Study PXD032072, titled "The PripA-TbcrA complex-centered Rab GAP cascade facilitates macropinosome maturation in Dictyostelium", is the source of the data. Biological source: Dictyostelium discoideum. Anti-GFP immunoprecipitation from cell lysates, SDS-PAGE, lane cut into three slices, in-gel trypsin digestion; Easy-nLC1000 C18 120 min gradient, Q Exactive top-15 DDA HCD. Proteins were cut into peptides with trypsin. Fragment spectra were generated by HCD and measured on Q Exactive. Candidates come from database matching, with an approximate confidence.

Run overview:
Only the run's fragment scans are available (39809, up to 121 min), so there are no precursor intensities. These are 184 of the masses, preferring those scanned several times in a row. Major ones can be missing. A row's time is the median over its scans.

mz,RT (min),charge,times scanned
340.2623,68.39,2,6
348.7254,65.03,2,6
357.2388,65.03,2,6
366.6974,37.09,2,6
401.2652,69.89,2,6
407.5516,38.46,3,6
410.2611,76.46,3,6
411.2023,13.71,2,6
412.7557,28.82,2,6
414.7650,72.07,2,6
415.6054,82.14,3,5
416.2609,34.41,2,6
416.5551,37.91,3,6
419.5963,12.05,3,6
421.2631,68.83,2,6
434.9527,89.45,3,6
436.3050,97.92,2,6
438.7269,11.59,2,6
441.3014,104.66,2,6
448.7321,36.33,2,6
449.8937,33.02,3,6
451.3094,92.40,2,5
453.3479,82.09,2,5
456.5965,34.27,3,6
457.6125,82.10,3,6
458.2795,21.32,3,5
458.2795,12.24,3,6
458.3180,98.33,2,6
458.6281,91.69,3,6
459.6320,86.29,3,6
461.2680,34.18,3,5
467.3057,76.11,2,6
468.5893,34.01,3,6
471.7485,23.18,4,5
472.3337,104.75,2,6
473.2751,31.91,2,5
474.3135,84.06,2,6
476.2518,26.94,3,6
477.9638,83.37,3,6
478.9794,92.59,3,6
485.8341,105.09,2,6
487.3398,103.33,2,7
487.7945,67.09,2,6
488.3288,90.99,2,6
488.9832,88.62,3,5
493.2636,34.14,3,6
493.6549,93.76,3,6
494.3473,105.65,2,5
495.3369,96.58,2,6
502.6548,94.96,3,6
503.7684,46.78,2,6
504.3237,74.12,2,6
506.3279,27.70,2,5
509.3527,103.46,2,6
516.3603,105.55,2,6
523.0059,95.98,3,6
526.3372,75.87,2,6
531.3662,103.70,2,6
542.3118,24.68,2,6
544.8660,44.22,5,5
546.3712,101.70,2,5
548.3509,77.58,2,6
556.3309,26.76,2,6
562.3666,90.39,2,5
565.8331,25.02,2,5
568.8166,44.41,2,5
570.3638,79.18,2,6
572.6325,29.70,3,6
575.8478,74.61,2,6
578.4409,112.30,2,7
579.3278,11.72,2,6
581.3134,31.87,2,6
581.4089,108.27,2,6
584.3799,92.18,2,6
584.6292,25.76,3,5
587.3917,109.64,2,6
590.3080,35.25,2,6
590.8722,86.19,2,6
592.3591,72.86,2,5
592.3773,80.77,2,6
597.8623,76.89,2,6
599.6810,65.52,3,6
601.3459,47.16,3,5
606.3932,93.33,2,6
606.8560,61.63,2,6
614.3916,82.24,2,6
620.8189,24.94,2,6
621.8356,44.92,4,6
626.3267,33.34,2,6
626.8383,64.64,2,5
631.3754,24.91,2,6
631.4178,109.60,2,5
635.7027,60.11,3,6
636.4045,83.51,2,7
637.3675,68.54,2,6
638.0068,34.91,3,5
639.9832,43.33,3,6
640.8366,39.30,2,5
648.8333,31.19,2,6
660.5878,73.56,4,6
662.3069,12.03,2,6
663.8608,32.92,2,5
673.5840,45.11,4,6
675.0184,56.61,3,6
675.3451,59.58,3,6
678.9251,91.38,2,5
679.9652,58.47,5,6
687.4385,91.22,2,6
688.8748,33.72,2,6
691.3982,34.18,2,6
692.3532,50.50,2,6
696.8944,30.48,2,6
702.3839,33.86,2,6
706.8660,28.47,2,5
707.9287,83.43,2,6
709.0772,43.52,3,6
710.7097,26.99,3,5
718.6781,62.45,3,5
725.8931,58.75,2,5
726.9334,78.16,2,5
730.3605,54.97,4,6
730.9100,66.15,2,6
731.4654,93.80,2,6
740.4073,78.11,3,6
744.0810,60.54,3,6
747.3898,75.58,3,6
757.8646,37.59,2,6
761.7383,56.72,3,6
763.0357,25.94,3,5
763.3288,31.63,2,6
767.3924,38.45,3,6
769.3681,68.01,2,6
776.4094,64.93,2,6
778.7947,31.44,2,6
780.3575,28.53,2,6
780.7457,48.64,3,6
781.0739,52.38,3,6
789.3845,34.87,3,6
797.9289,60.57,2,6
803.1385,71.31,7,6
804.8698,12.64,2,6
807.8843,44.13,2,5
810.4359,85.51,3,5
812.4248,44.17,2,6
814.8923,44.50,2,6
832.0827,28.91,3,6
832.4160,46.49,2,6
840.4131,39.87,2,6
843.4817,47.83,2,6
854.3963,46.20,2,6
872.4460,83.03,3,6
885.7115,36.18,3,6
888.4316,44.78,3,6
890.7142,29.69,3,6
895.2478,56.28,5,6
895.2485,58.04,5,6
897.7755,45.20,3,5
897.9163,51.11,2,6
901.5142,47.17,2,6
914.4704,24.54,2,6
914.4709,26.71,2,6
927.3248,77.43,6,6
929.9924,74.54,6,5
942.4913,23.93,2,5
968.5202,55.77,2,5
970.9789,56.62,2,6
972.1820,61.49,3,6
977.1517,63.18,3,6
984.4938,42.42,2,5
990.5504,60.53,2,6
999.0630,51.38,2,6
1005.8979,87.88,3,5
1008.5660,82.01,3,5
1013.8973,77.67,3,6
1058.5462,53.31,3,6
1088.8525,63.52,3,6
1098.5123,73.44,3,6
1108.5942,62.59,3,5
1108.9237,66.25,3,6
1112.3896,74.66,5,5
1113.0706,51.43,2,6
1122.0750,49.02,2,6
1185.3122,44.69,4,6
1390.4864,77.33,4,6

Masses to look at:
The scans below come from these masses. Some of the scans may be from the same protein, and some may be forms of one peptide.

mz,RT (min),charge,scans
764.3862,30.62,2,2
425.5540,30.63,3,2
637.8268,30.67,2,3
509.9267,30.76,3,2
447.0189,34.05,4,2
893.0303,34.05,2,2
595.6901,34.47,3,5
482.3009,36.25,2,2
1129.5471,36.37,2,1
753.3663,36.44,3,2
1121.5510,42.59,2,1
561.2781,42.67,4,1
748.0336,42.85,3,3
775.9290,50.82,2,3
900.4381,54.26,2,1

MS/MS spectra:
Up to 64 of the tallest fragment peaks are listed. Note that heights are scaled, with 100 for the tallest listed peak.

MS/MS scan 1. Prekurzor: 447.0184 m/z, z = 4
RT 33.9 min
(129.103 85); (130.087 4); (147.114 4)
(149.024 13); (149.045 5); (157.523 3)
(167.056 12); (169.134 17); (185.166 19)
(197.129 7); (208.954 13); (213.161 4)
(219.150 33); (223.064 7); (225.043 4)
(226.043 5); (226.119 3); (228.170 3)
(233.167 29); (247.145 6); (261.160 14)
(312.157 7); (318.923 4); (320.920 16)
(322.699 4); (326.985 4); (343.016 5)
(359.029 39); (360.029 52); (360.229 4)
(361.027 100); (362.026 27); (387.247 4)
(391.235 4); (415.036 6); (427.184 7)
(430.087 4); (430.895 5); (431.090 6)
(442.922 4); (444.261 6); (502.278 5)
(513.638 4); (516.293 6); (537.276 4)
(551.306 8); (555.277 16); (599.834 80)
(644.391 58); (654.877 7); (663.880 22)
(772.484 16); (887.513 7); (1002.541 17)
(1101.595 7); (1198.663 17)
Call: VFLVKPVDDKPRPFK
Probability correct: 99%
Next best: n/a
Ions assigned: 147.11 (y1+) | 391.24 (y3+) | 644.39 (y5+) | 322.70 (y5++) | 772.48 (y6+) | 887.51 (y7+) | 444.26 (y7++) | 1002.54 (y8+) | 1101.60 (y9+) | 551.31 (y9++) | 1198.66 (y10+) | 599.83 (y10++) | 663.88 (y11++) | 442.92 (y11+++) | 513.64 (y13+++) | 247.15 (b2+) | 360.23 (b3+) | 129.10 (y1-H2O+) | 130.09 (y1-NH3+) | 654.88 (y11-H2O++) | 219.15 (a2+) | 312.16 (internal PVD) | 427.18 (internal PVDD) | 555.28 (internal PVDDK)

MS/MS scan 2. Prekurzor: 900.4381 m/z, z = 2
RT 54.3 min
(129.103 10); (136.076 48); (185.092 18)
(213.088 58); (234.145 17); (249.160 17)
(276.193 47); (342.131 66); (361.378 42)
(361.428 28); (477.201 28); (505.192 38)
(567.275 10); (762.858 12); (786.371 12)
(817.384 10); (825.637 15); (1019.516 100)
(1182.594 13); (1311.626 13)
Call: LYPDEYPLNQFADSK
Probability correct: 90%
Next best: n/a
Ions assigned: 234.15 (y2+) | 567.28 (y5+) | 1019.52 (y9+) | 1182.59 (y10+) | 1311.63 (y11+) | 129.10 (y1-H2O+) | 249.16 (a2+) | 342.13 (internal PDE) | 505.19 (internal YPDE) | 136.08 (immonium Y)

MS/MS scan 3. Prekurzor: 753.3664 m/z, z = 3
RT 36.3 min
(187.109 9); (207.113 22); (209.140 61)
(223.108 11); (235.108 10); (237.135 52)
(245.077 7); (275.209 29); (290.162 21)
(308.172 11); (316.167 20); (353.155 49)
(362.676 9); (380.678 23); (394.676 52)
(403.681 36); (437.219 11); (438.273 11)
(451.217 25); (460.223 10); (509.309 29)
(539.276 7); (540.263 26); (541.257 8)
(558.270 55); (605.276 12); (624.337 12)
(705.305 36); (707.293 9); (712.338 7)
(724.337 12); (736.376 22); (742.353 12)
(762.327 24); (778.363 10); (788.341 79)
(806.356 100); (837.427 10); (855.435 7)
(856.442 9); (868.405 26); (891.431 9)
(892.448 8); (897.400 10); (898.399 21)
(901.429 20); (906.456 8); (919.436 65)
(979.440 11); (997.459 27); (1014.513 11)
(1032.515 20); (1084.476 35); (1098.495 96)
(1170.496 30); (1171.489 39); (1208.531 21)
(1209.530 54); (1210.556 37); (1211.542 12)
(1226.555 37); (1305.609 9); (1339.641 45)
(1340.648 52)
Call: HVASYM[+15.9949]TLLQTEDEDAYKK
Probability correct: 99%
Next best: n/a
Ions assigned: 275.21 (y2+) | 438.27 (y3+) | 509.31 (y4+) | 624.34 (y5+) | 868.41 (y7+) | 997.46 (y8+) | 1098.50 (y9+) | 1226.56 (y10+) | 1339.64 (y11+) | 237.14 (b2+) | 308.17 (b3+) | 558.27 (b5+) | 705.31 (b6+) | 353.16 (b6++) | 806.36 (b7+) | 403.68 (b7++) | 919.44 (b8+) | 460.22 (b8++) | 1032.52 (b9+) | 979.44 (y8-H2O+) | 1209.53 (y10-NH3+) | 605.28 (y10-NH3++) | 290.16 (b3-H2O+) | 540.26 (b5-H2O+) | 742.35 (b7-CH4SO+) | 788.34 (b7-H2O+) | 394.68 (b7-H2O++) | 855.44 (b8-CH4SO+) | 901.43 (b8-H2O+) | 451.22 (b8-H2O++) | 1014.51 (b9-H2O+) | 209.14 (a2+) | 778.36 (a7+) | 207.11 (internal AY-CO) | 235.11 (internal AY) | 245.08 (internal ED) | 1340.65 (y11+ 13C)

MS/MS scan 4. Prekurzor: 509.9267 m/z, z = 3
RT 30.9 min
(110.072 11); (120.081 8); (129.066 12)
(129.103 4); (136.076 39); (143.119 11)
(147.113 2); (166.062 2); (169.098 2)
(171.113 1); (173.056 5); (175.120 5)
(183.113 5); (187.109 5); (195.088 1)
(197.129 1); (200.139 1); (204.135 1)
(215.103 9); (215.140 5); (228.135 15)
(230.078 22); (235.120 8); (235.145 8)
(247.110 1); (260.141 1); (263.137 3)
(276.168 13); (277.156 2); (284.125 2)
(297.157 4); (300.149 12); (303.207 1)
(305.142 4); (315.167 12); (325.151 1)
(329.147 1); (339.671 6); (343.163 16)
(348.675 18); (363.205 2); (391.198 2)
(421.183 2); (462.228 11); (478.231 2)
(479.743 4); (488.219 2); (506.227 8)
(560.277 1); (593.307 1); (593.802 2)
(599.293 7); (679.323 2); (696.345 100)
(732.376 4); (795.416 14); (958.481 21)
Call: GAVDGGIYVPHGETR
Probability correct: 99%
Next best: n/a
Ions assigned: 175.12 (y1+) | 276.17 (y2+) | 462.23 (y4+) | 599.29 (y5+) | 300.15 (y5++) | 696.35 (y6+) | 348.68 (y6++) | 795.42 (y7+) | 958.48 (y8+) | 479.74 (y8++) | 593.31 (y11++) | 129.07 (b2+) | 228.14 (b3+) | 343.16 (b4+) | 679.32 (y6-NH3+) | 339.67 (y6-H2O++) | 325.15 (b4-H2O+) | 200.14 (a3+) | 315.17 (a4+) | 143.12 (internal AV-CO) | 171.11 (internal AV) | 173.06 (internal DG) | 187.11 (internal VD-CO) | 195.09 (internal HG) | 197.13 (internal VP) | 215.10 (internal VD) | 230.08 (internal DGG) | 235.12 (internal PH) | 277.16 (internal IY) | 329.15 (internal VDGG) | 391.20 (internal GGIY) | 421.18 (internal PHGE) | 110.07 (immonium H) | 136.08 (immonium Y)

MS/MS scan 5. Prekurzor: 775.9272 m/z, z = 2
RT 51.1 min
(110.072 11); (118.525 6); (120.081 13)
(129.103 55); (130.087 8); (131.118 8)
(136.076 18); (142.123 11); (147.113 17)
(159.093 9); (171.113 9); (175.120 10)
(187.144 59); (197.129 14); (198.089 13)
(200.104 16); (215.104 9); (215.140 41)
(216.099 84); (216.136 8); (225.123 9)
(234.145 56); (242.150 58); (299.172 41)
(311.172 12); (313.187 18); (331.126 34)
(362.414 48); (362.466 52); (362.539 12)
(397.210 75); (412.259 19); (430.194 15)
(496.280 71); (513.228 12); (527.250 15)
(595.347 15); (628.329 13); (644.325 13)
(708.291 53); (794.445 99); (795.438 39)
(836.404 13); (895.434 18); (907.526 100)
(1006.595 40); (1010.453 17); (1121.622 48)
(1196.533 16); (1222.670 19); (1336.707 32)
Call: ITNTDVIAQVVYSK
Probability correct: 99%
Next best: n/a
Ions assigned: 147.11 (y1+) | 234.15 (y2+) | 397.21 (y3+) | 496.28 (y4+) | 595.35 (y5+) | 794.45 (y7+) | 907.53 (y8+) | 1006.60 (y9+) | 1121.62 (y10+) | 1222.67 (y11+) | 1336.71 (y12+) | 215.14 (b2+) | 644.33 (b6+) | 129.10 (y1-H2O+) | 130.09 (y1-NH3+) | 216.14 (y2-H2O+) | 197.13 (b2-H2O+) | 311.17 (b3-H2O+) | 527.25 (b5-H2O+) | 187.14 (a2+) | 198.09 (internal TN-H2O) | 200.10 (internal AQ) | 215.10 (internal DV) | 216.10 (internal TN) | 299.17 (internal AQV) | 313.19 (internal IAQ) | 331.13 (internal NTD) | 412.26 (internal VIAQ) | 430.19 (internal NTDV) | 136.08 (immonium Y)

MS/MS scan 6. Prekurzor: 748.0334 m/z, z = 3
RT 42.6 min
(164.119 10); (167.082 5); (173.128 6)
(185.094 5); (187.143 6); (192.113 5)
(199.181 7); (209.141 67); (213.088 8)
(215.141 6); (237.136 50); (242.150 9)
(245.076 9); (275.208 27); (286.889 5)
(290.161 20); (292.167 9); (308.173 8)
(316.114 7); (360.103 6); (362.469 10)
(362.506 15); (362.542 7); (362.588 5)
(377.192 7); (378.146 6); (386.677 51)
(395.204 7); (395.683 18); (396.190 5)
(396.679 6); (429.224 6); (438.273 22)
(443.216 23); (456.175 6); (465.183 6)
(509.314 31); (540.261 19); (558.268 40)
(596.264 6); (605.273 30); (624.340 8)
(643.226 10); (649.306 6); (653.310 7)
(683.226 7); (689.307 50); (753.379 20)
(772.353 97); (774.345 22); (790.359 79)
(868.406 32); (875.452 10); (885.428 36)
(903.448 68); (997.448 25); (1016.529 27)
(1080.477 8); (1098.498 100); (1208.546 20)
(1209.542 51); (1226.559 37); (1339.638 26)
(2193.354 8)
Against scan 3, the neutral mass is about 16.00 Da lighter. Recurring here: scan 3's y3+, y4+, y5+, y7+, y8+, y9+, y10+ and y11+. Shifted by that mass, divided by the ion's charge: scan 3's b6+ to 689.31, b7+ to 790.36, b7++ to 395.68, b8+ to 903.45, b9+ to 1016.53.
Call: HVASYMTLLQTEDEDAYKK
Probability correct: 99%
Next best: n/a
Ions assigned: 275.21 (y2+) | 438.27 (y3+) | 509.31 (y4+) | 624.34 (y5+) | 753.38 (y6+) | 377.19 (y6++) | 868.41 (y7+) | 997.45 (y8+) | 1098.50 (y9+) | 1226.56 (y10+) | 1339.64 (y11+) | 237.14 (b2+) | 308.17 (b3+) | 395.20 (b4+) | 558.27 (b5+) | 689.31 (b6+) | 790.36 (b7+) | 395.68 (b7++) | 903.45 (b8+) | 1016.53 (b9+) | 1080.48 (y9-H2O+) | 1208.55 (y10-H2O+) | 1209.54 (y10-NH3+) | 605.27 (y10-NH3++) | 290.16 (b3-H2O+) | 540.26 (b5-H2O+) | 772.35 (b7-H2O+) | 386.68 (b7-H2O++) | 885.43 (b8-H2O+) | 443.22 (b8-H2O++) | 209.14 (a2+) | 875.45 (a8+) | 187.14 (internal TL-CO) | 215.14 (internal TL) | 242.15 (internal LQ) | 245.08 (internal ED) | 292.17 (internal YK) | 316.11 (internal EDA) | 360.10 (internal DED)

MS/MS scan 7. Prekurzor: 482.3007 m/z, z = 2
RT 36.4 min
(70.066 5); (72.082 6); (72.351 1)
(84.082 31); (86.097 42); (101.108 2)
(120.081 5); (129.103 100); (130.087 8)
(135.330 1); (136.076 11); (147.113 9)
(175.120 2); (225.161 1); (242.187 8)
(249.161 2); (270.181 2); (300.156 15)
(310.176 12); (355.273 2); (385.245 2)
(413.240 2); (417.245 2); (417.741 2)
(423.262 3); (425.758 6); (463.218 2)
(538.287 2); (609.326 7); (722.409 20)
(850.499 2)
Call: LKLADLYK
Probability correct: 99%
Next best: n/a
Ions assigned: 147.11 (y1+) | 310.18 (y2+) | 423.26 (y3+) | 538.29 (y4+) | 609.33 (y5+) | 722.41 (y6+) | 850.50 (y7+) | 425.76 (y7++) | 242.19 (b2+) | 355.27 (b3+) | 129.10 (y1-H2O+) | 130.09 (y1-NH3+) | 417.25 (y7-NH3++) | 225.16 (b2-NH3+) | 300.16 (internal LAD) | 413.24 (internal LADL) | 463.22 (internal ADLY) | 84.08 (immonium K-NH3) | 86.10 (immonium L/I) | 101.11 (immonium K) | 136.08 (immonium Y)

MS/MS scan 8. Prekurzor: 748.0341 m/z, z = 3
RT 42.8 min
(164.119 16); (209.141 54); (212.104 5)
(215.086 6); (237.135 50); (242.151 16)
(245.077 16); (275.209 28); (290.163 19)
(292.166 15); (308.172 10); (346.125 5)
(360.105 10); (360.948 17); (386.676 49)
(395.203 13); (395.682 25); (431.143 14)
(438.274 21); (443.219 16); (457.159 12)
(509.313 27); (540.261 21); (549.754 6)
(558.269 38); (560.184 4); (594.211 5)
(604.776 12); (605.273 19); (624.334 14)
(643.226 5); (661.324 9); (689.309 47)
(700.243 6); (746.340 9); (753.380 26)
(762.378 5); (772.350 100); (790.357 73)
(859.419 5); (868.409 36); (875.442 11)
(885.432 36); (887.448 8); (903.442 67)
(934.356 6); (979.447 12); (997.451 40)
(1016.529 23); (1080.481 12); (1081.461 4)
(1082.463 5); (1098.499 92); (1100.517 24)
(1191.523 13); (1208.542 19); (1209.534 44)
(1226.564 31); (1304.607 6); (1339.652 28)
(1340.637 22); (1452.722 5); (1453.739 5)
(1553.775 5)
The same precursor as scan 6 and at about the same time. The peaks in common include that scan's y4+, y5+, y6+, y7+, y8+, y9+, y10+ and y11+.
Call: HVASYMTLLQTEDEDAYKK
Probability correct: 99%
Next best: n/a
Ions assigned: 275.21 (y2+) | 438.27 (y3+) | 509.31 (y4+) | 624.33 (y5+) | 753.38 (y6+) | 868.41 (y7+) | 997.45 (y8+) | 1098.50 (y9+) | 549.75 (y9++) | 1226.56 (y10+) | 1339.65 (y11+) | 1452.72 (y12+) | 1553.78 (y13+) | 237.14 (b2+) | 308.17 (b3+) | 395.20 (b4+) | 558.27 (b5+) | 689.31 (b6+) | 790.36 (b7+) | 395.68 (b7++) | 903.44 (b8+) | 1016.53 (b9+) | 979.45 (y8-H2O+) | 1080.48 (y9-H2O+) | 1081.46 (y9-NH3+) | 1208.54 (y10-H2O+) | 1209.53 (y10-NH3+) | 604.78 (y10-H2O++) | 605.27 (y10-NH3++) | 661.32 (y11-H2O++) | 290.16 (b3-H2O+) | 540.26 (b5-H2O+) | 772.35 (b7-H2O+) | 386.68 (b7-H2O++) | 885.43 (b8-H2O+) | 443.22 (b8-H2O++) | 209.14 (a2+) | 875.44 (a8+) | 242.15 (internal LQ) | 245.08 (internal ED) | 292.17 (internal YK) | 346.13 (internal TED) | 360.11 (internal DED) | 431.14 (internal DEDA) | 1082.46 (y9-NH3+ 13C)

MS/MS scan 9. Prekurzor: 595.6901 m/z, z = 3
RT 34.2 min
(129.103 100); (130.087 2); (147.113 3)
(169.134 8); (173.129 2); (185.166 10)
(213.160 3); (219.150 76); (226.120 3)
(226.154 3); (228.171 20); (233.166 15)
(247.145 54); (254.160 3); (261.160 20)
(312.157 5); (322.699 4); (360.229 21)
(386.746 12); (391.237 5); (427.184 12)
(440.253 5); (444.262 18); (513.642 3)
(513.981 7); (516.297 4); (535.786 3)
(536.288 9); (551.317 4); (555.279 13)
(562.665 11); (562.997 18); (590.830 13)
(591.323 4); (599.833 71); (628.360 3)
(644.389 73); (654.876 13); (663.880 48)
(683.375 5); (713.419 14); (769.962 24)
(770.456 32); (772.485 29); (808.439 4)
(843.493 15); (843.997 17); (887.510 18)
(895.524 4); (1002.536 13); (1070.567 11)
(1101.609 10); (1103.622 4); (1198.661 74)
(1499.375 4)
Same neutral mass as scan 1, in a different charge state and at about the same time. Recurring here: that scan's y7+, y7++, y8+, y9+, y10+, y10++, y11++ and y13+++.
Call: VFLVKPVDDKPRPFK
Probability correct: 99%
Next best: n/a
Ions assigned: 147.11 (y1+) | 391.24 (y3+) | 644.39 (y5+) | 322.70 (y5++) | 772.49 (y6+) | 386.75 (y6++) | 887.51 (y7+) | 444.26 (y7++) | 1002.54 (y8+) | 1101.61 (y9+) | 1198.66 (y10+) | 599.83 (y10++) | 663.88 (y11++) | 713.42 (y12++) | 769.96 (y13++) | 513.64 (y13+++) | 843.49 (y14++) | 562.67 (y14+++) | 247.15 (b2+) | 360.23 (b3+) | 129.10 (y1-H2O+) | 130.09 (y1-NH3+) | 590.83 (y10-H2O++) | 591.32 (y10-NH3++) | 654.88 (y11-H2O++) | 219.15 (a2+) | 185.17 (internal LV-CO) | 213.16 (internal LV) | 226.15 (internal KP) | 228.17 (internal VK) | 233.17 (internal FL-CO) | 254.16 (internal PR) | 261.16 (internal FL) | 312.16 (internal PVD) | 427.18 (internal PVDD) | 440.25 (internal KPVD) | 555.28 (internal PVDDK) | 563.00 (y14+++ 13C) | 844.00 (y14++ 13C)

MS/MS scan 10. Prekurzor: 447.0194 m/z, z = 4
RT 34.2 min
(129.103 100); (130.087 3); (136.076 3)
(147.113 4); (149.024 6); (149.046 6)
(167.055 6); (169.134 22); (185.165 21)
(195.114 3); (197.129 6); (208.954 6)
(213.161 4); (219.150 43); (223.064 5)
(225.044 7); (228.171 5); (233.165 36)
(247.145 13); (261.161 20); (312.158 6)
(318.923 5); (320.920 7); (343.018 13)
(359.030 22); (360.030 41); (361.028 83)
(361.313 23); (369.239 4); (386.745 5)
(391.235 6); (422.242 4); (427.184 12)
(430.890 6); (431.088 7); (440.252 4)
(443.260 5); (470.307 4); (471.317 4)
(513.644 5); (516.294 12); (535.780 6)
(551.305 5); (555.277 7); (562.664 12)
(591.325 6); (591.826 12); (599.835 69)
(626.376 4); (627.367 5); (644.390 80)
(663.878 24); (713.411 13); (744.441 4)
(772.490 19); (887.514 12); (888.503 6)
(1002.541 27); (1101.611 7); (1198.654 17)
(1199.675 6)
The same neutral mass as scan 9, at another charge and at about the same time. Shared peaks include scan 9's y8+, y9+, y10+, y10++, y11++, y12++, y13+++ and y14+++.
Call: VFLVKPVDDKPRPFK
Probability correct: 99%
Next best: n/a
Ions assigned: 147.11 (y1+) | 391.24 (y3+) | 644.39 (y5+) | 772.49 (y6+) | 386.75 (y6++) | 887.51 (y7+) | 1002.54 (y8+) | 1101.61 (y9+) | 551.31 (y9++) | 1198.65 (y10+) | 599.84 (y10++) | 663.88 (y11++) | 713.41 (y12++) | 513.64 (y13+++) | 562.66 (y14+++) | 247.15 (b2+) | 129.10 (y1-H2O+) | 130.09 (y1-NH3+) | 627.37 (y5-NH3+) | 591.33 (y10-NH3++) | 219.15 (a2+) | 169.13 (internal PV-CO) | 185.17 (internal LV-CO) | 197.13 (internal PV) | 213.16 (internal LV) | 228.17 (internal VK) | 233.17 (internal FL-CO) | 261.16 (internal FL) | 312.16 (internal PVD) | 427.18 (internal PVDD) | 440.25 (internal KPVD) | 555.28 (internal PVDDK)

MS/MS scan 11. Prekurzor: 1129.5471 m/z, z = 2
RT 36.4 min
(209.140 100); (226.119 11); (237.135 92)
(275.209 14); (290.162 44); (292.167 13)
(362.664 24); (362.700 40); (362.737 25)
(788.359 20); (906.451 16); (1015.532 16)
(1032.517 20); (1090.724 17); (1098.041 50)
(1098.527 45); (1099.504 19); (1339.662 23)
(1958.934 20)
Same neutral mass as scan 3, at another charge and at about the same time. Shared peaks include scan 3's b2+, b9+, y2+ and y11+.
Call: HVASYM[+15.9949]TLLQTEDEDAYKK
Probability correct: 60%
Next best: n/a
Ions assigned: 275.21 (y2+) | 1339.66 (y11+) | 237.14 (b2+) | 1032.52 (b9+) | 290.16 (b3-H2O+) | 209.14 (a2+) | 292.17 (internal YK)

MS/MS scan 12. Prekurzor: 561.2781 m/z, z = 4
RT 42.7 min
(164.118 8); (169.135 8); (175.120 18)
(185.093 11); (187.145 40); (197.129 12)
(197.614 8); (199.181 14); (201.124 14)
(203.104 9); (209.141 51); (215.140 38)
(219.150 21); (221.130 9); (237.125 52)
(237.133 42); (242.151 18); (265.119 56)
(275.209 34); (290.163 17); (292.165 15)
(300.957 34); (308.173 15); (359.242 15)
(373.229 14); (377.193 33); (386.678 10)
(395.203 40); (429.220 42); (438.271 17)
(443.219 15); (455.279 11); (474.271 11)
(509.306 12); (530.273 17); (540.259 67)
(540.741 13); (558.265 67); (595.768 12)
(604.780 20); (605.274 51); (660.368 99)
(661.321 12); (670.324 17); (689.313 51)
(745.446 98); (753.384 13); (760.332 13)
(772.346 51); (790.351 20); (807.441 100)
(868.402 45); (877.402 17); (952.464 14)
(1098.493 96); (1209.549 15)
Same neutral mass as scan 8, at another charge and at about the same time. The peaks in common include that scan's b6+, b7+, y2+, y3+, y4+, y6+, y7+ and y9+.
Call: HVASYMTLLQTEDEDAYKK
Probability correct: 99%
Next best: n/a
Ions assigned: 275.21 (y2+) | 438.27 (y3+) | 509.31 (y4+) | 753.38 (y6+) | 377.19 (y6++) | 868.40 (y7+) | 1098.49 (y9+) | 670.32 (y11++) | 237.13 (b2+) | 308.17 (b3+) | 395.20 (b4+) | 558.27 (b5+) | 689.31 (b6+) | 790.35 (b7+) | 540.74 (y9-H2O++) | 1209.55 (y10-NH3+) | 604.78 (y10-H2O++) | 605.27 (y10-NH3++) | 661.32 (y11-H2O++) | 290.16 (b3-H2O+) | 540.26 (b5-H2O+) | 772.35 (b7-H2O+) | 386.68 (b7-H2O++) | 443.22 (b8-H2O++) | 209.14 (a2+) | 530.27 (a5+) | 187.15 (internal TL-CO) | 197.13 (internal TL-H2O) | 215.14 (internal TL) | 242.15 (internal LQ) | 292.17 (internal YK)

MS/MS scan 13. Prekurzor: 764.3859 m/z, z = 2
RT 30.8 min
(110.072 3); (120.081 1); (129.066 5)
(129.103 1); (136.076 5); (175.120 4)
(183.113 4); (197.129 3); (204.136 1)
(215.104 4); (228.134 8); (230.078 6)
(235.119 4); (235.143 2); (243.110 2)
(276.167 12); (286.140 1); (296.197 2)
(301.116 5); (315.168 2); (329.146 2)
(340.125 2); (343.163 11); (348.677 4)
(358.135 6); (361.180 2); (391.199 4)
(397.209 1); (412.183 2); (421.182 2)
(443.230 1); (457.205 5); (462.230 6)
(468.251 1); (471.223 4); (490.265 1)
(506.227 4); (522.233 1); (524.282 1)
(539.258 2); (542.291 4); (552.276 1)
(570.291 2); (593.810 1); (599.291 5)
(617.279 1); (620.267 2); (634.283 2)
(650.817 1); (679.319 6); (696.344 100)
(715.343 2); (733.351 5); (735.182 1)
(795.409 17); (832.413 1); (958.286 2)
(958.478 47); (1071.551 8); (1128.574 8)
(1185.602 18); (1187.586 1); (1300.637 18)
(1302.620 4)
Same neutral mass as scan 4, in a different charge state and at about the same time. Shared peaks include scan 4's b4+, y1+, y2+, y4+, y5+, y6+, y7+ and y8+.
Call: GAVDGGIYVPHGETR
Probability correct: 99%
Next best: n/a
Ions assigned: 175.12 (y1+) | 276.17 (y2+) | 462.23 (y4+) | 599.29 (y5+) | 696.34 (y6+) | 795.41 (y7+) | 958.48 (y8+) | 1071.55 (y9+) | 1128.57 (y10+) | 1185.60 (y11+) | 1300.64 (y12+) | 650.82 (y12++) | 129.07 (b2+) | 228.13 (b3+) | 343.16 (b4+) | 457.21 (b6+) | 570.29 (b7+) | 733.35 (b8+) | 832.41 (b9+) | 679.32 (y6-NH3+) | 471.22 (y8-NH3++) | 552.28 (b7-H2O+) | 715.34 (b8-H2O+) | 315.17 (a4+) | 542.29 (a7+) | 197.13 (internal VP) | 215.10 (internal VD) | 230.08 (internal DGG) | 235.12 (internal PH) | 286.14 (internal AVD) | 329.15 (internal VDGG) | 391.20 (internal GGIY) | 421.18 (internal PHGE) | 522.23 (internal PHGET) | 110.07 (immonium H) | 136.08 (immonium Y)

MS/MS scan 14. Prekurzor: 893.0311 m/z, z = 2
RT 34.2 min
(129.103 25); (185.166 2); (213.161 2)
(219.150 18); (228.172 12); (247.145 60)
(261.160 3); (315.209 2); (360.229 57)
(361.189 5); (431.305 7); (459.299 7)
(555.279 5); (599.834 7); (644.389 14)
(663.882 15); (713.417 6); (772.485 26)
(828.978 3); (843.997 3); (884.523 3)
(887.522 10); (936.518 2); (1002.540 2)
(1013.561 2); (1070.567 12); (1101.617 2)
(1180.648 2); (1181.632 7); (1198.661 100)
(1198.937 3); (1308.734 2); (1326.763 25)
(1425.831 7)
Same neutral mass as scan 9, at another charge and at about the same time. The peaks in common include scan 9's y5+, y6+, y8+, y9+, y10+, y10++, y11++ and y12++.
Call: VFLVKPVDDKPRPFK
Probability correct: 99%
Next best: n/a
Ions assigned: 644.39 (y5+) | 772.49 (y6+) | 1002.54 (y8+) | 1101.62 (y9+) | 1198.66 (y10+) | 599.83 (y10++) | 1326.76 (y11+) | 663.88 (y11++) | 1425.83 (y12+) | 713.42 (y12++) | 247.15 (b2+) | 360.23 (b3+) | 459.30 (b4+) | 1013.56 (b9+) | 129.10 (y1-H2O+) | 1180.65 (y10-H2O+) | 1181.63 (y10-NH3+) | 219.15 (a2+) | 431.31 (a4+) | 185.17 (internal LV-CO) | 213.16 (internal LV) | 228.17 (internal VK) | 261.16 (internal FL) | 555.28 (internal PVDDK)

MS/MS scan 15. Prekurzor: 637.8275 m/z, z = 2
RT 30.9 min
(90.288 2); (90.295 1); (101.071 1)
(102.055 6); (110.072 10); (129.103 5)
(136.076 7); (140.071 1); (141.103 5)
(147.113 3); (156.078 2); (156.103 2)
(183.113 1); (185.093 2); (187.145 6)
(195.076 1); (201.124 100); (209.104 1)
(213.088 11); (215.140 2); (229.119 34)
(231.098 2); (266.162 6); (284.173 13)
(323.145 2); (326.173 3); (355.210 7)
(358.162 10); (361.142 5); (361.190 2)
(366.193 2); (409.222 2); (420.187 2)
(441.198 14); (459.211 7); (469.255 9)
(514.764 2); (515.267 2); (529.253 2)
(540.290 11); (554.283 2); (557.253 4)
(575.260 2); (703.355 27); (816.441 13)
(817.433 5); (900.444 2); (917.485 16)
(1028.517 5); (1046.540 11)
Call: DIETIYANAHK
Probability correct: 99%
Next best: n/a
Ions assigned: 147.11 (y1+) | 284.17 (y2+) | 355.21 (y3+) | 469.26 (y4+) | 540.29 (y5+) | 703.36 (y6+) | 816.44 (y7+) | 917.49 (y8+) | 1046.54 (y9+) | 229.12 (b2+) | 358.16 (b3+) | 459.21 (b4+) | 129.10 (y1-H2O+) | 266.16 (y2-H2O+) | 1028.52 (y9-H2O+) | 514.76 (y9-H2O++) | 441.20 (b4-H2O+) | 554.28 (b5-H2O+) | 201.12 (a2+) | 187.15 (internal TI-CO) | 209.10 (internal AH) | 213.09 (internal ET-H2O) | 215.14 (internal TI) | 231.10 (internal ET) | 323.15 (internal NAH) | 420.19 (internal YANA) | 102.06 (immonium E) | 110.07 (immonium H) | 136.08 (immonium Y) | 515.27 (y9-H2O++ 13C)

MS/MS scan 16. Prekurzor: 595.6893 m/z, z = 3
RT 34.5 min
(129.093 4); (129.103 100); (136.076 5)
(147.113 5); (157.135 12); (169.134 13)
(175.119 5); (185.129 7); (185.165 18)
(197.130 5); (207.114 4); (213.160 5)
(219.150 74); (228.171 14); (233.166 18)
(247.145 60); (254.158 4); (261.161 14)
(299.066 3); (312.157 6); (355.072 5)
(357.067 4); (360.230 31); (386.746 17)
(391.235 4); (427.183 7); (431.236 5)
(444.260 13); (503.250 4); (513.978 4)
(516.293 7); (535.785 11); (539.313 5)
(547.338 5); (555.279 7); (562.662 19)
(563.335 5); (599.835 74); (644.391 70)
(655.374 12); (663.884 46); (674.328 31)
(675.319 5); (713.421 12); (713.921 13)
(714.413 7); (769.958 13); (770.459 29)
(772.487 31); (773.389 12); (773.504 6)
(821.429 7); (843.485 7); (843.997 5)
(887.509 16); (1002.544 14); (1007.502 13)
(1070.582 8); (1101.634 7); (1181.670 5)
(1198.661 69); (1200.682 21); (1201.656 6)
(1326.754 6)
Same neutral mass as scan 1, at another charge. The peaks in common include that scan's y5+, y6+, y7+, y7++, y8+, y10+, y10++ and y11++.
Call: VFLVKPVDDKPRPFK
Probability correct: 99%
Next best: n/a
Ions assigned: 147.11 (y1+) | 391.24 (y3+) | 547.34 (y4+) | 644.39 (y5+) | 772.49 (y6+) | 386.75 (y6++) | 887.51 (y7+) | 444.26 (y7++) | 1002.54 (y8+) | 1198.66 (y10+) | 599.84 (y10++) | 1326.75 (y11+) | 663.88 (y11++) | 713.42 (y12++) | 769.96 (y13++) | 843.49 (y14++) | 562.66 (y14+++) | 247.15 (b2+) | 360.23 (b3+) | 129.10 (y1-H2O+) | 655.37 (y11-NH3++) | 219.15 (a2+) | 169.13 (internal PV-CO) | 185.17 (internal LV-CO) | 197.13 (internal PV) | 213.16 (internal LV) | 228.17 (internal VK) | 233.17 (internal FL-CO) | 261.16 (internal FL) | 312.16 (internal PVD) | 427.18 (internal PVDD) | 555.28 (internal PVDDK) | 713.92 (y12++ 13C)

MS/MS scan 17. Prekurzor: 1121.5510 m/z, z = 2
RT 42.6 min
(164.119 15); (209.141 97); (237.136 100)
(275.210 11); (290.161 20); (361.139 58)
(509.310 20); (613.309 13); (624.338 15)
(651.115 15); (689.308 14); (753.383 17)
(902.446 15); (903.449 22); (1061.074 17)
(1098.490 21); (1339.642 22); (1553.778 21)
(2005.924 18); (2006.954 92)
Same neutral mass as scan 12, at another charge and at about the same time. Shared peaks include that scan's b2+, b6+, y2+, y4+, y6+ and y9+.
Call: HVASYMTLLQTEDEDAYKK
Probability correct: 90%
Next best: n/a
Ions assigned: 275.21 (y2+) | 509.31 (y4+) | 624.34 (y5+) | 753.38 (y6+) | 1098.49 (y9+) | 1339.64 (y11+) | 1553.78 (y13+) | 2005.92 (y17+) | 237.14 (b2+) | 689.31 (b6+) | 903.45 (b8+) | 290.16 (b3-H2O+) | 209.14 (a2+)

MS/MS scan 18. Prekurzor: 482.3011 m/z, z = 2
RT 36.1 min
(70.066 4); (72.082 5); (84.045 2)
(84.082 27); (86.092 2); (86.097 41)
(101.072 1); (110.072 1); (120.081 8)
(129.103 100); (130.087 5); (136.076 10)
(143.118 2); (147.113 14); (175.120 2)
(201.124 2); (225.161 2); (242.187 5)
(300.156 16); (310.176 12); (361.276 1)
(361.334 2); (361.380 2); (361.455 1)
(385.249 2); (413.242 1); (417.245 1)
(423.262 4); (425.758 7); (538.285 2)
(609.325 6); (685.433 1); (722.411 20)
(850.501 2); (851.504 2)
The same precursor as scan 7 and at about the same time. Shared peaks include scan 7's y1+, y2+, y3+, y4+, y5+, y6+, y7+ and y7++.
Call: LKLADLYK
Probability correct: 99%
Next best: n/a
Ions assigned: 147.11 (y1+) | 310.18 (y2+) | 423.26 (y3+) | 538.29 (y4+) | 609.33 (y5+) | 722.41 (y6+) | 850.50 (y7+) | 425.76 (y7++) | 242.19 (b2+) | 129.10 (y1-H2O+) | 130.09 (y1-NH3+) | 417.25 (y7-NH3++) | 225.16 (b2-NH3+) | 300.16 (internal LAD) | 413.24 (internal LADL) | 84.08 (immonium K-NH3) | 86.10 (immonium L/I) | 136.08 (immonium Y) | 851.50 (y7+ 13C)

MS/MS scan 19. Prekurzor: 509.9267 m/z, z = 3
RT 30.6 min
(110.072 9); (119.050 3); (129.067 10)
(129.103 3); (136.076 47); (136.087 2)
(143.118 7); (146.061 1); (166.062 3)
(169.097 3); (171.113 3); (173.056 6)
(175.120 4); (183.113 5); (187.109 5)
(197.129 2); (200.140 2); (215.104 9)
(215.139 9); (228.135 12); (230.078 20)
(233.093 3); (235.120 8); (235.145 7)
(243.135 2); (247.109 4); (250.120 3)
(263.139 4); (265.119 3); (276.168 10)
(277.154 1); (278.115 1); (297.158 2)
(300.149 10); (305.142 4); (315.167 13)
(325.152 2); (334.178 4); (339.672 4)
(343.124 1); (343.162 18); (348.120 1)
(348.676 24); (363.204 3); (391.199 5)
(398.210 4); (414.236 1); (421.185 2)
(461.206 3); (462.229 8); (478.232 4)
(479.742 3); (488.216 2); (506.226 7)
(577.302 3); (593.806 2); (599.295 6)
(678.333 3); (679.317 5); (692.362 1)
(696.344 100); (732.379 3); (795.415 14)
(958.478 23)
Same precursor as scan 4 and at about the same time. Recurring here: that scan's y4+, y5+, y5++, y6+, y6++, y7+, y8+ and y8++.
Call: GAVDGGIYVPHGETR
Probability correct: 99%
Next best: n/a
Ions assigned: 175.12 (y1+) | 276.17 (y2+) | 462.23 (y4+) | 599.30 (y5+) | 300.15 (y5++) | 696.34 (y6+) | 348.68 (y6++) | 795.42 (y7+) | 398.21 (y7++) | 958.48 (y8+) | 479.74 (y8++) | 129.07 (b2+) | 228.14 (b3+) | 343.16 (b4+) | 678.33 (y6-H2O+) | 679.32 (y6-NH3+) | 339.67 (y6-H2O++) | 325.15 (b4-H2O+) | 200.14 (a3+) | 315.17 (a4+) | 143.12 (internal AV-CO) | 171.11 (internal AV) | 173.06 (internal DG) | 187.11 (internal VD-CO) | 197.13 (internal VP) | 215.10 (internal VD) | 230.08 (internal DGG) | 235.12 (internal PH) | 235.15 (internal YV-CO) | 263.14 (internal YV) | 277.15 (internal IY) | 334.18 (internal GIY) | 391.20 (internal GGIY) | 421.19 (internal PHGE) | 110.07 (immonium H) | 136.08 (immonium Y)

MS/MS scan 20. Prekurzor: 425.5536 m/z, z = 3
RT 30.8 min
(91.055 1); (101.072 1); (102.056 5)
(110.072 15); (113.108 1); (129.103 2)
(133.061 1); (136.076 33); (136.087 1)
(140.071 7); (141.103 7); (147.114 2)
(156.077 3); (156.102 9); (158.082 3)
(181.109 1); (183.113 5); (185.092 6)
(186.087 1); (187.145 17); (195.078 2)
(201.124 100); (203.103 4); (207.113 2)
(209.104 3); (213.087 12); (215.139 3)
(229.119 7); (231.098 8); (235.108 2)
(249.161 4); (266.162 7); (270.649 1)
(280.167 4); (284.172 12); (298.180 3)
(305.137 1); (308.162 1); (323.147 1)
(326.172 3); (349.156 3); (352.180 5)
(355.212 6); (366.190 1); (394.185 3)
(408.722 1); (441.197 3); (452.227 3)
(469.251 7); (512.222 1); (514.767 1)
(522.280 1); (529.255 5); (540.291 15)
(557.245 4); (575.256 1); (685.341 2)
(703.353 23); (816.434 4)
Same neutral mass as scan 15, at another charge and at about the same time. Recurring here: scan 15's b2+, y1+, y2+, y3+, y4+, y5+, y6+ and y7+.
Call: DIETIYANAHK
Probability correct: 99%
Next best: n/a
Ions assigned: 147.11 (y1+) | 284.17 (y2+) | 355.21 (y3+) | 469.25 (y4+) | 540.29 (y5+) | 270.65 (y5++) | 703.35 (y6+) | 352.18 (y6++) | 816.43 (y7+) | 408.72 (y7++) | 229.12 (b2+) | 129.10 (y1-H2O+) | 266.16 (y2-H2O+) | 452.23 (y4-NH3+) | 514.77 (y9-H2O++) | 441.20 (b4-H2O+) | 201.12 (a2+) | 181.11 (internal AH-CO) | 186.09 (internal AN) | 187.15 (internal TI-CO) | 203.10 (internal ET-CO) | 207.11 (internal YA-CO) | 209.10 (internal AH) | 213.09 (internal ET-H2O) | 215.14 (internal TI) | 231.10 (internal ET) | 235.11 (internal YA) | 323.15 (internal NAH) | 394.19 (internal ANAH) | 102.06 (immonium E) | 110.07 (immonium H) | 136.08 (immonium Y)

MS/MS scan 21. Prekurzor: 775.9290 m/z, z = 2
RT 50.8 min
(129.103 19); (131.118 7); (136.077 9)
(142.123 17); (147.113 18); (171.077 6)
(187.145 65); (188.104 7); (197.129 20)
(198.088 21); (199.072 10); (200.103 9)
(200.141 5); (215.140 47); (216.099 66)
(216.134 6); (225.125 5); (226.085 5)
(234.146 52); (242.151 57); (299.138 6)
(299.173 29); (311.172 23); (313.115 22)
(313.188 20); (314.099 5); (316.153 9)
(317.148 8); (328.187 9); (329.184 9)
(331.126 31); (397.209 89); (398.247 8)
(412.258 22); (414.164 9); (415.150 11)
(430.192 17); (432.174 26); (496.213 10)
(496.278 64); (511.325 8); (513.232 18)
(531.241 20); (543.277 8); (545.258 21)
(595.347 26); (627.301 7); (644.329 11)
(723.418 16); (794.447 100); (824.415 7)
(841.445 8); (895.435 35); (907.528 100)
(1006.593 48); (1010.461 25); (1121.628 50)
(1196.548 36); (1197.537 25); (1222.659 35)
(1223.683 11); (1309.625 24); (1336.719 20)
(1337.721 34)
The same precursor as scan 5 and at about the same time. Recurring here: that scan's y4+, y5+, y7+, y8+, y9+, y10+, y11+ and y12+.
Call: ITNTDVIAQVVYSK
Probability correct: 99%
Next best: n/a
Ions assigned: 147.11 (y1+) | 234.15 (y2+) | 397.21 (y3+) | 496.28 (y4+) | 595.35 (y5+) | 794.45 (y7+) | 907.53 (y8+) | 1006.59 (y9+) | 1121.63 (y10+) | 1222.66 (y11+) | 1336.72 (y12+) | 215.14 (b2+) | 329.18 (b3+) | 545.26 (b5+) | 644.33 (b6+) | 129.10 (y1-H2O+) | 216.13 (y2-H2O+) | 197.13 (b2-H2O+) | 311.17 (b3-H2O+) | 627.30 (b6-NH3+) | 187.15 (a2+) | 188.10 (internal TN-CO) | 198.09 (internal TN-H2O) | 200.10 (internal AQ) | 216.10 (internal TN) | 299.14 (internal TNT-H2O) | 299.17 (internal AQV) | 313.12 (internal NTD-H2O) | 313.19 (internal IAQ) | 316.15 (internal TDV) | 317.15 (internal TNT) | 328.19 (internal DVI) | 331.13 (internal NTD) | 412.26 (internal VIAQ) | 430.19 (internal NTDV) | 432.17 (internal TNTD) | 136.08 (immonium Y)

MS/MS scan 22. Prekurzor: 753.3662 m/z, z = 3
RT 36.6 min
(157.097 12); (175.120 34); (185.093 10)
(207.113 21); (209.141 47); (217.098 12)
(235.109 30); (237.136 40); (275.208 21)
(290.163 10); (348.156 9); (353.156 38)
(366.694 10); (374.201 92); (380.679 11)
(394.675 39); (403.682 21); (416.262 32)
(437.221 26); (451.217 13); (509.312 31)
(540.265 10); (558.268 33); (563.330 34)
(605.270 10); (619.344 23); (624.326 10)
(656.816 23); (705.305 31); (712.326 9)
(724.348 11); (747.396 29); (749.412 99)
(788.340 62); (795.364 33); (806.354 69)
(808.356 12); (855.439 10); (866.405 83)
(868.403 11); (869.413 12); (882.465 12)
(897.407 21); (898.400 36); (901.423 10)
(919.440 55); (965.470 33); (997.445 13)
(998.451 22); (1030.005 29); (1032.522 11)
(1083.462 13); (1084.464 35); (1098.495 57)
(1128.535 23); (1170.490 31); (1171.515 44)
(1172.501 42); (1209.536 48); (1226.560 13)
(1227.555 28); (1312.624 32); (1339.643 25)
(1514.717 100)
The same precursor as scan 3 and at about the same time. The peaks in common include scan 3's y2+, y4+, y5+, y7+, y8+, y9+, y10+ and y11+.
Call: HVASYM[+15.9949]TLLQTEDEDAYKK
Probability correct: 99%
Next best: n/a
Ions assigned: 275.21 (y2+) | 509.31 (y4+) | 624.33 (y5+) | 868.40 (y7+) | 997.45 (y8+) | 1098.50 (y9+) | 1226.56 (y10+) | 1339.64 (y11+) | 237.14 (b2+) | 558.27 (b5+) | 705.31 (b6+) | 353.16 (b6++) | 806.35 (b7+) | 403.68 (b7++) | 919.44 (b8+) | 1032.52 (b9+) | 1209.54 (y10-NH3+) | 605.27 (y10-NH3++) | 290.16 (b3-H2O+) | 540.27 (b5-H2O+) | 788.34 (b7-H2O+) | 394.68 (b7-H2O++) | 855.44 (b8-CH4SO+) | 901.42 (b8-H2O+) | 451.22 (b8-H2O++) | 209.14 (a2+) | 869.41 (y7+ 13C)

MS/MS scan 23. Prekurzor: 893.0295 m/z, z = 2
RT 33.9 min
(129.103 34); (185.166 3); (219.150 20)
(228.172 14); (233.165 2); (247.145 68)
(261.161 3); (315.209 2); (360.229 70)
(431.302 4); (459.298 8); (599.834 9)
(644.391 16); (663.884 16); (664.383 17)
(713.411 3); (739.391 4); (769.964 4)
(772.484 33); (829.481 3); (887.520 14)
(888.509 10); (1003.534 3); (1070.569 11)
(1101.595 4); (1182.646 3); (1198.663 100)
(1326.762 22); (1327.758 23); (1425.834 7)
The same neutral mass as scan 1, at another charge and at about the same time. Shared peaks include scan 1's b3+, y5+, y6+, y7+, y9+, y10+, y10++ and y11++.
Call: VFLVKPVDDKPRPFK
Probability correct: 99%
Next best: n/a
Ions assigned: 644.39 (y5+) | 772.48 (y6+) | 887.52 (y7+) | 1101.60 (y9+) | 1198.66 (y10+) | 599.83 (y10++) | 1326.76 (y11+) | 663.88 (y11++) | 1425.83 (y12+) | 713.41 (y12++) | 769.96 (y13++) | 247.15 (b2+) | 360.23 (b3+) | 459.30 (b4+) | 129.10 (y1-H2O+) | 219.15 (a2+) | 431.30 (a4+) | 228.17 (internal VK) | 233.17 (internal FL-CO) | 261.16 (internal FL) | 664.38 (y11++ 13C) | 1327.76 (y11+ 13C)

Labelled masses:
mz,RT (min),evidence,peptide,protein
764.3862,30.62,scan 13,GAVDGGIYVPHGETR,rpl5
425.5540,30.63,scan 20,DIETIYANAHK,rpl5
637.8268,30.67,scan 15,DIETIYANAHK,rpl5
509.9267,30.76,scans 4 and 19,GAVDGGIYVPHGETR,rpl5
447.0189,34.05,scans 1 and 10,VFLVKPVDDKPRPFK,rpl5
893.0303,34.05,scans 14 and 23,VFLVKPVDDKPRPFK,rpl5
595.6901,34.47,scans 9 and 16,VFLVKPVDDKPRPFK,rpl5
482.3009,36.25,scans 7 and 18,LKLADLYK,rpl5
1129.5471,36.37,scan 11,HVASYM[+15.9949]TLLQTEDEDAYKK (uncertain),"rpl5, if the peptide is right"
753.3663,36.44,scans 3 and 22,HVASYM[+15.9949]TLLQTEDEDAYKK,rpl5
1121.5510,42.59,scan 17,HVASYMTLLQTEDEDAYKK,rpl5
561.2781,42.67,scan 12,HVASYMTLLQTEDEDAYKK,rpl5
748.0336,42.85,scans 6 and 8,HVASYMTLLQTEDEDAYKK,rpl5
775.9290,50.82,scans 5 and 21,ITNTDVIAQVVYSK,rpl5
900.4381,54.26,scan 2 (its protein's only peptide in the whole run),LYPDEYPLNQFADSK,bkdA (rests on one peptide)

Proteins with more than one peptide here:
- Scans 1, 3, 4, 5, 6, 7, 8, 9, 10, 12, 13, 14, 15, 16, 17, 18, 19, 20, 21, 22 and 23: 6 peptides of Large ribosomal subunit protein uL18 (rpl5, Q54XX3). These scans cover residues 55-68, 113-120, 129-143, 165-179, 203-221 and 235-245 of its 292 residues. Scan 11 may belong here too.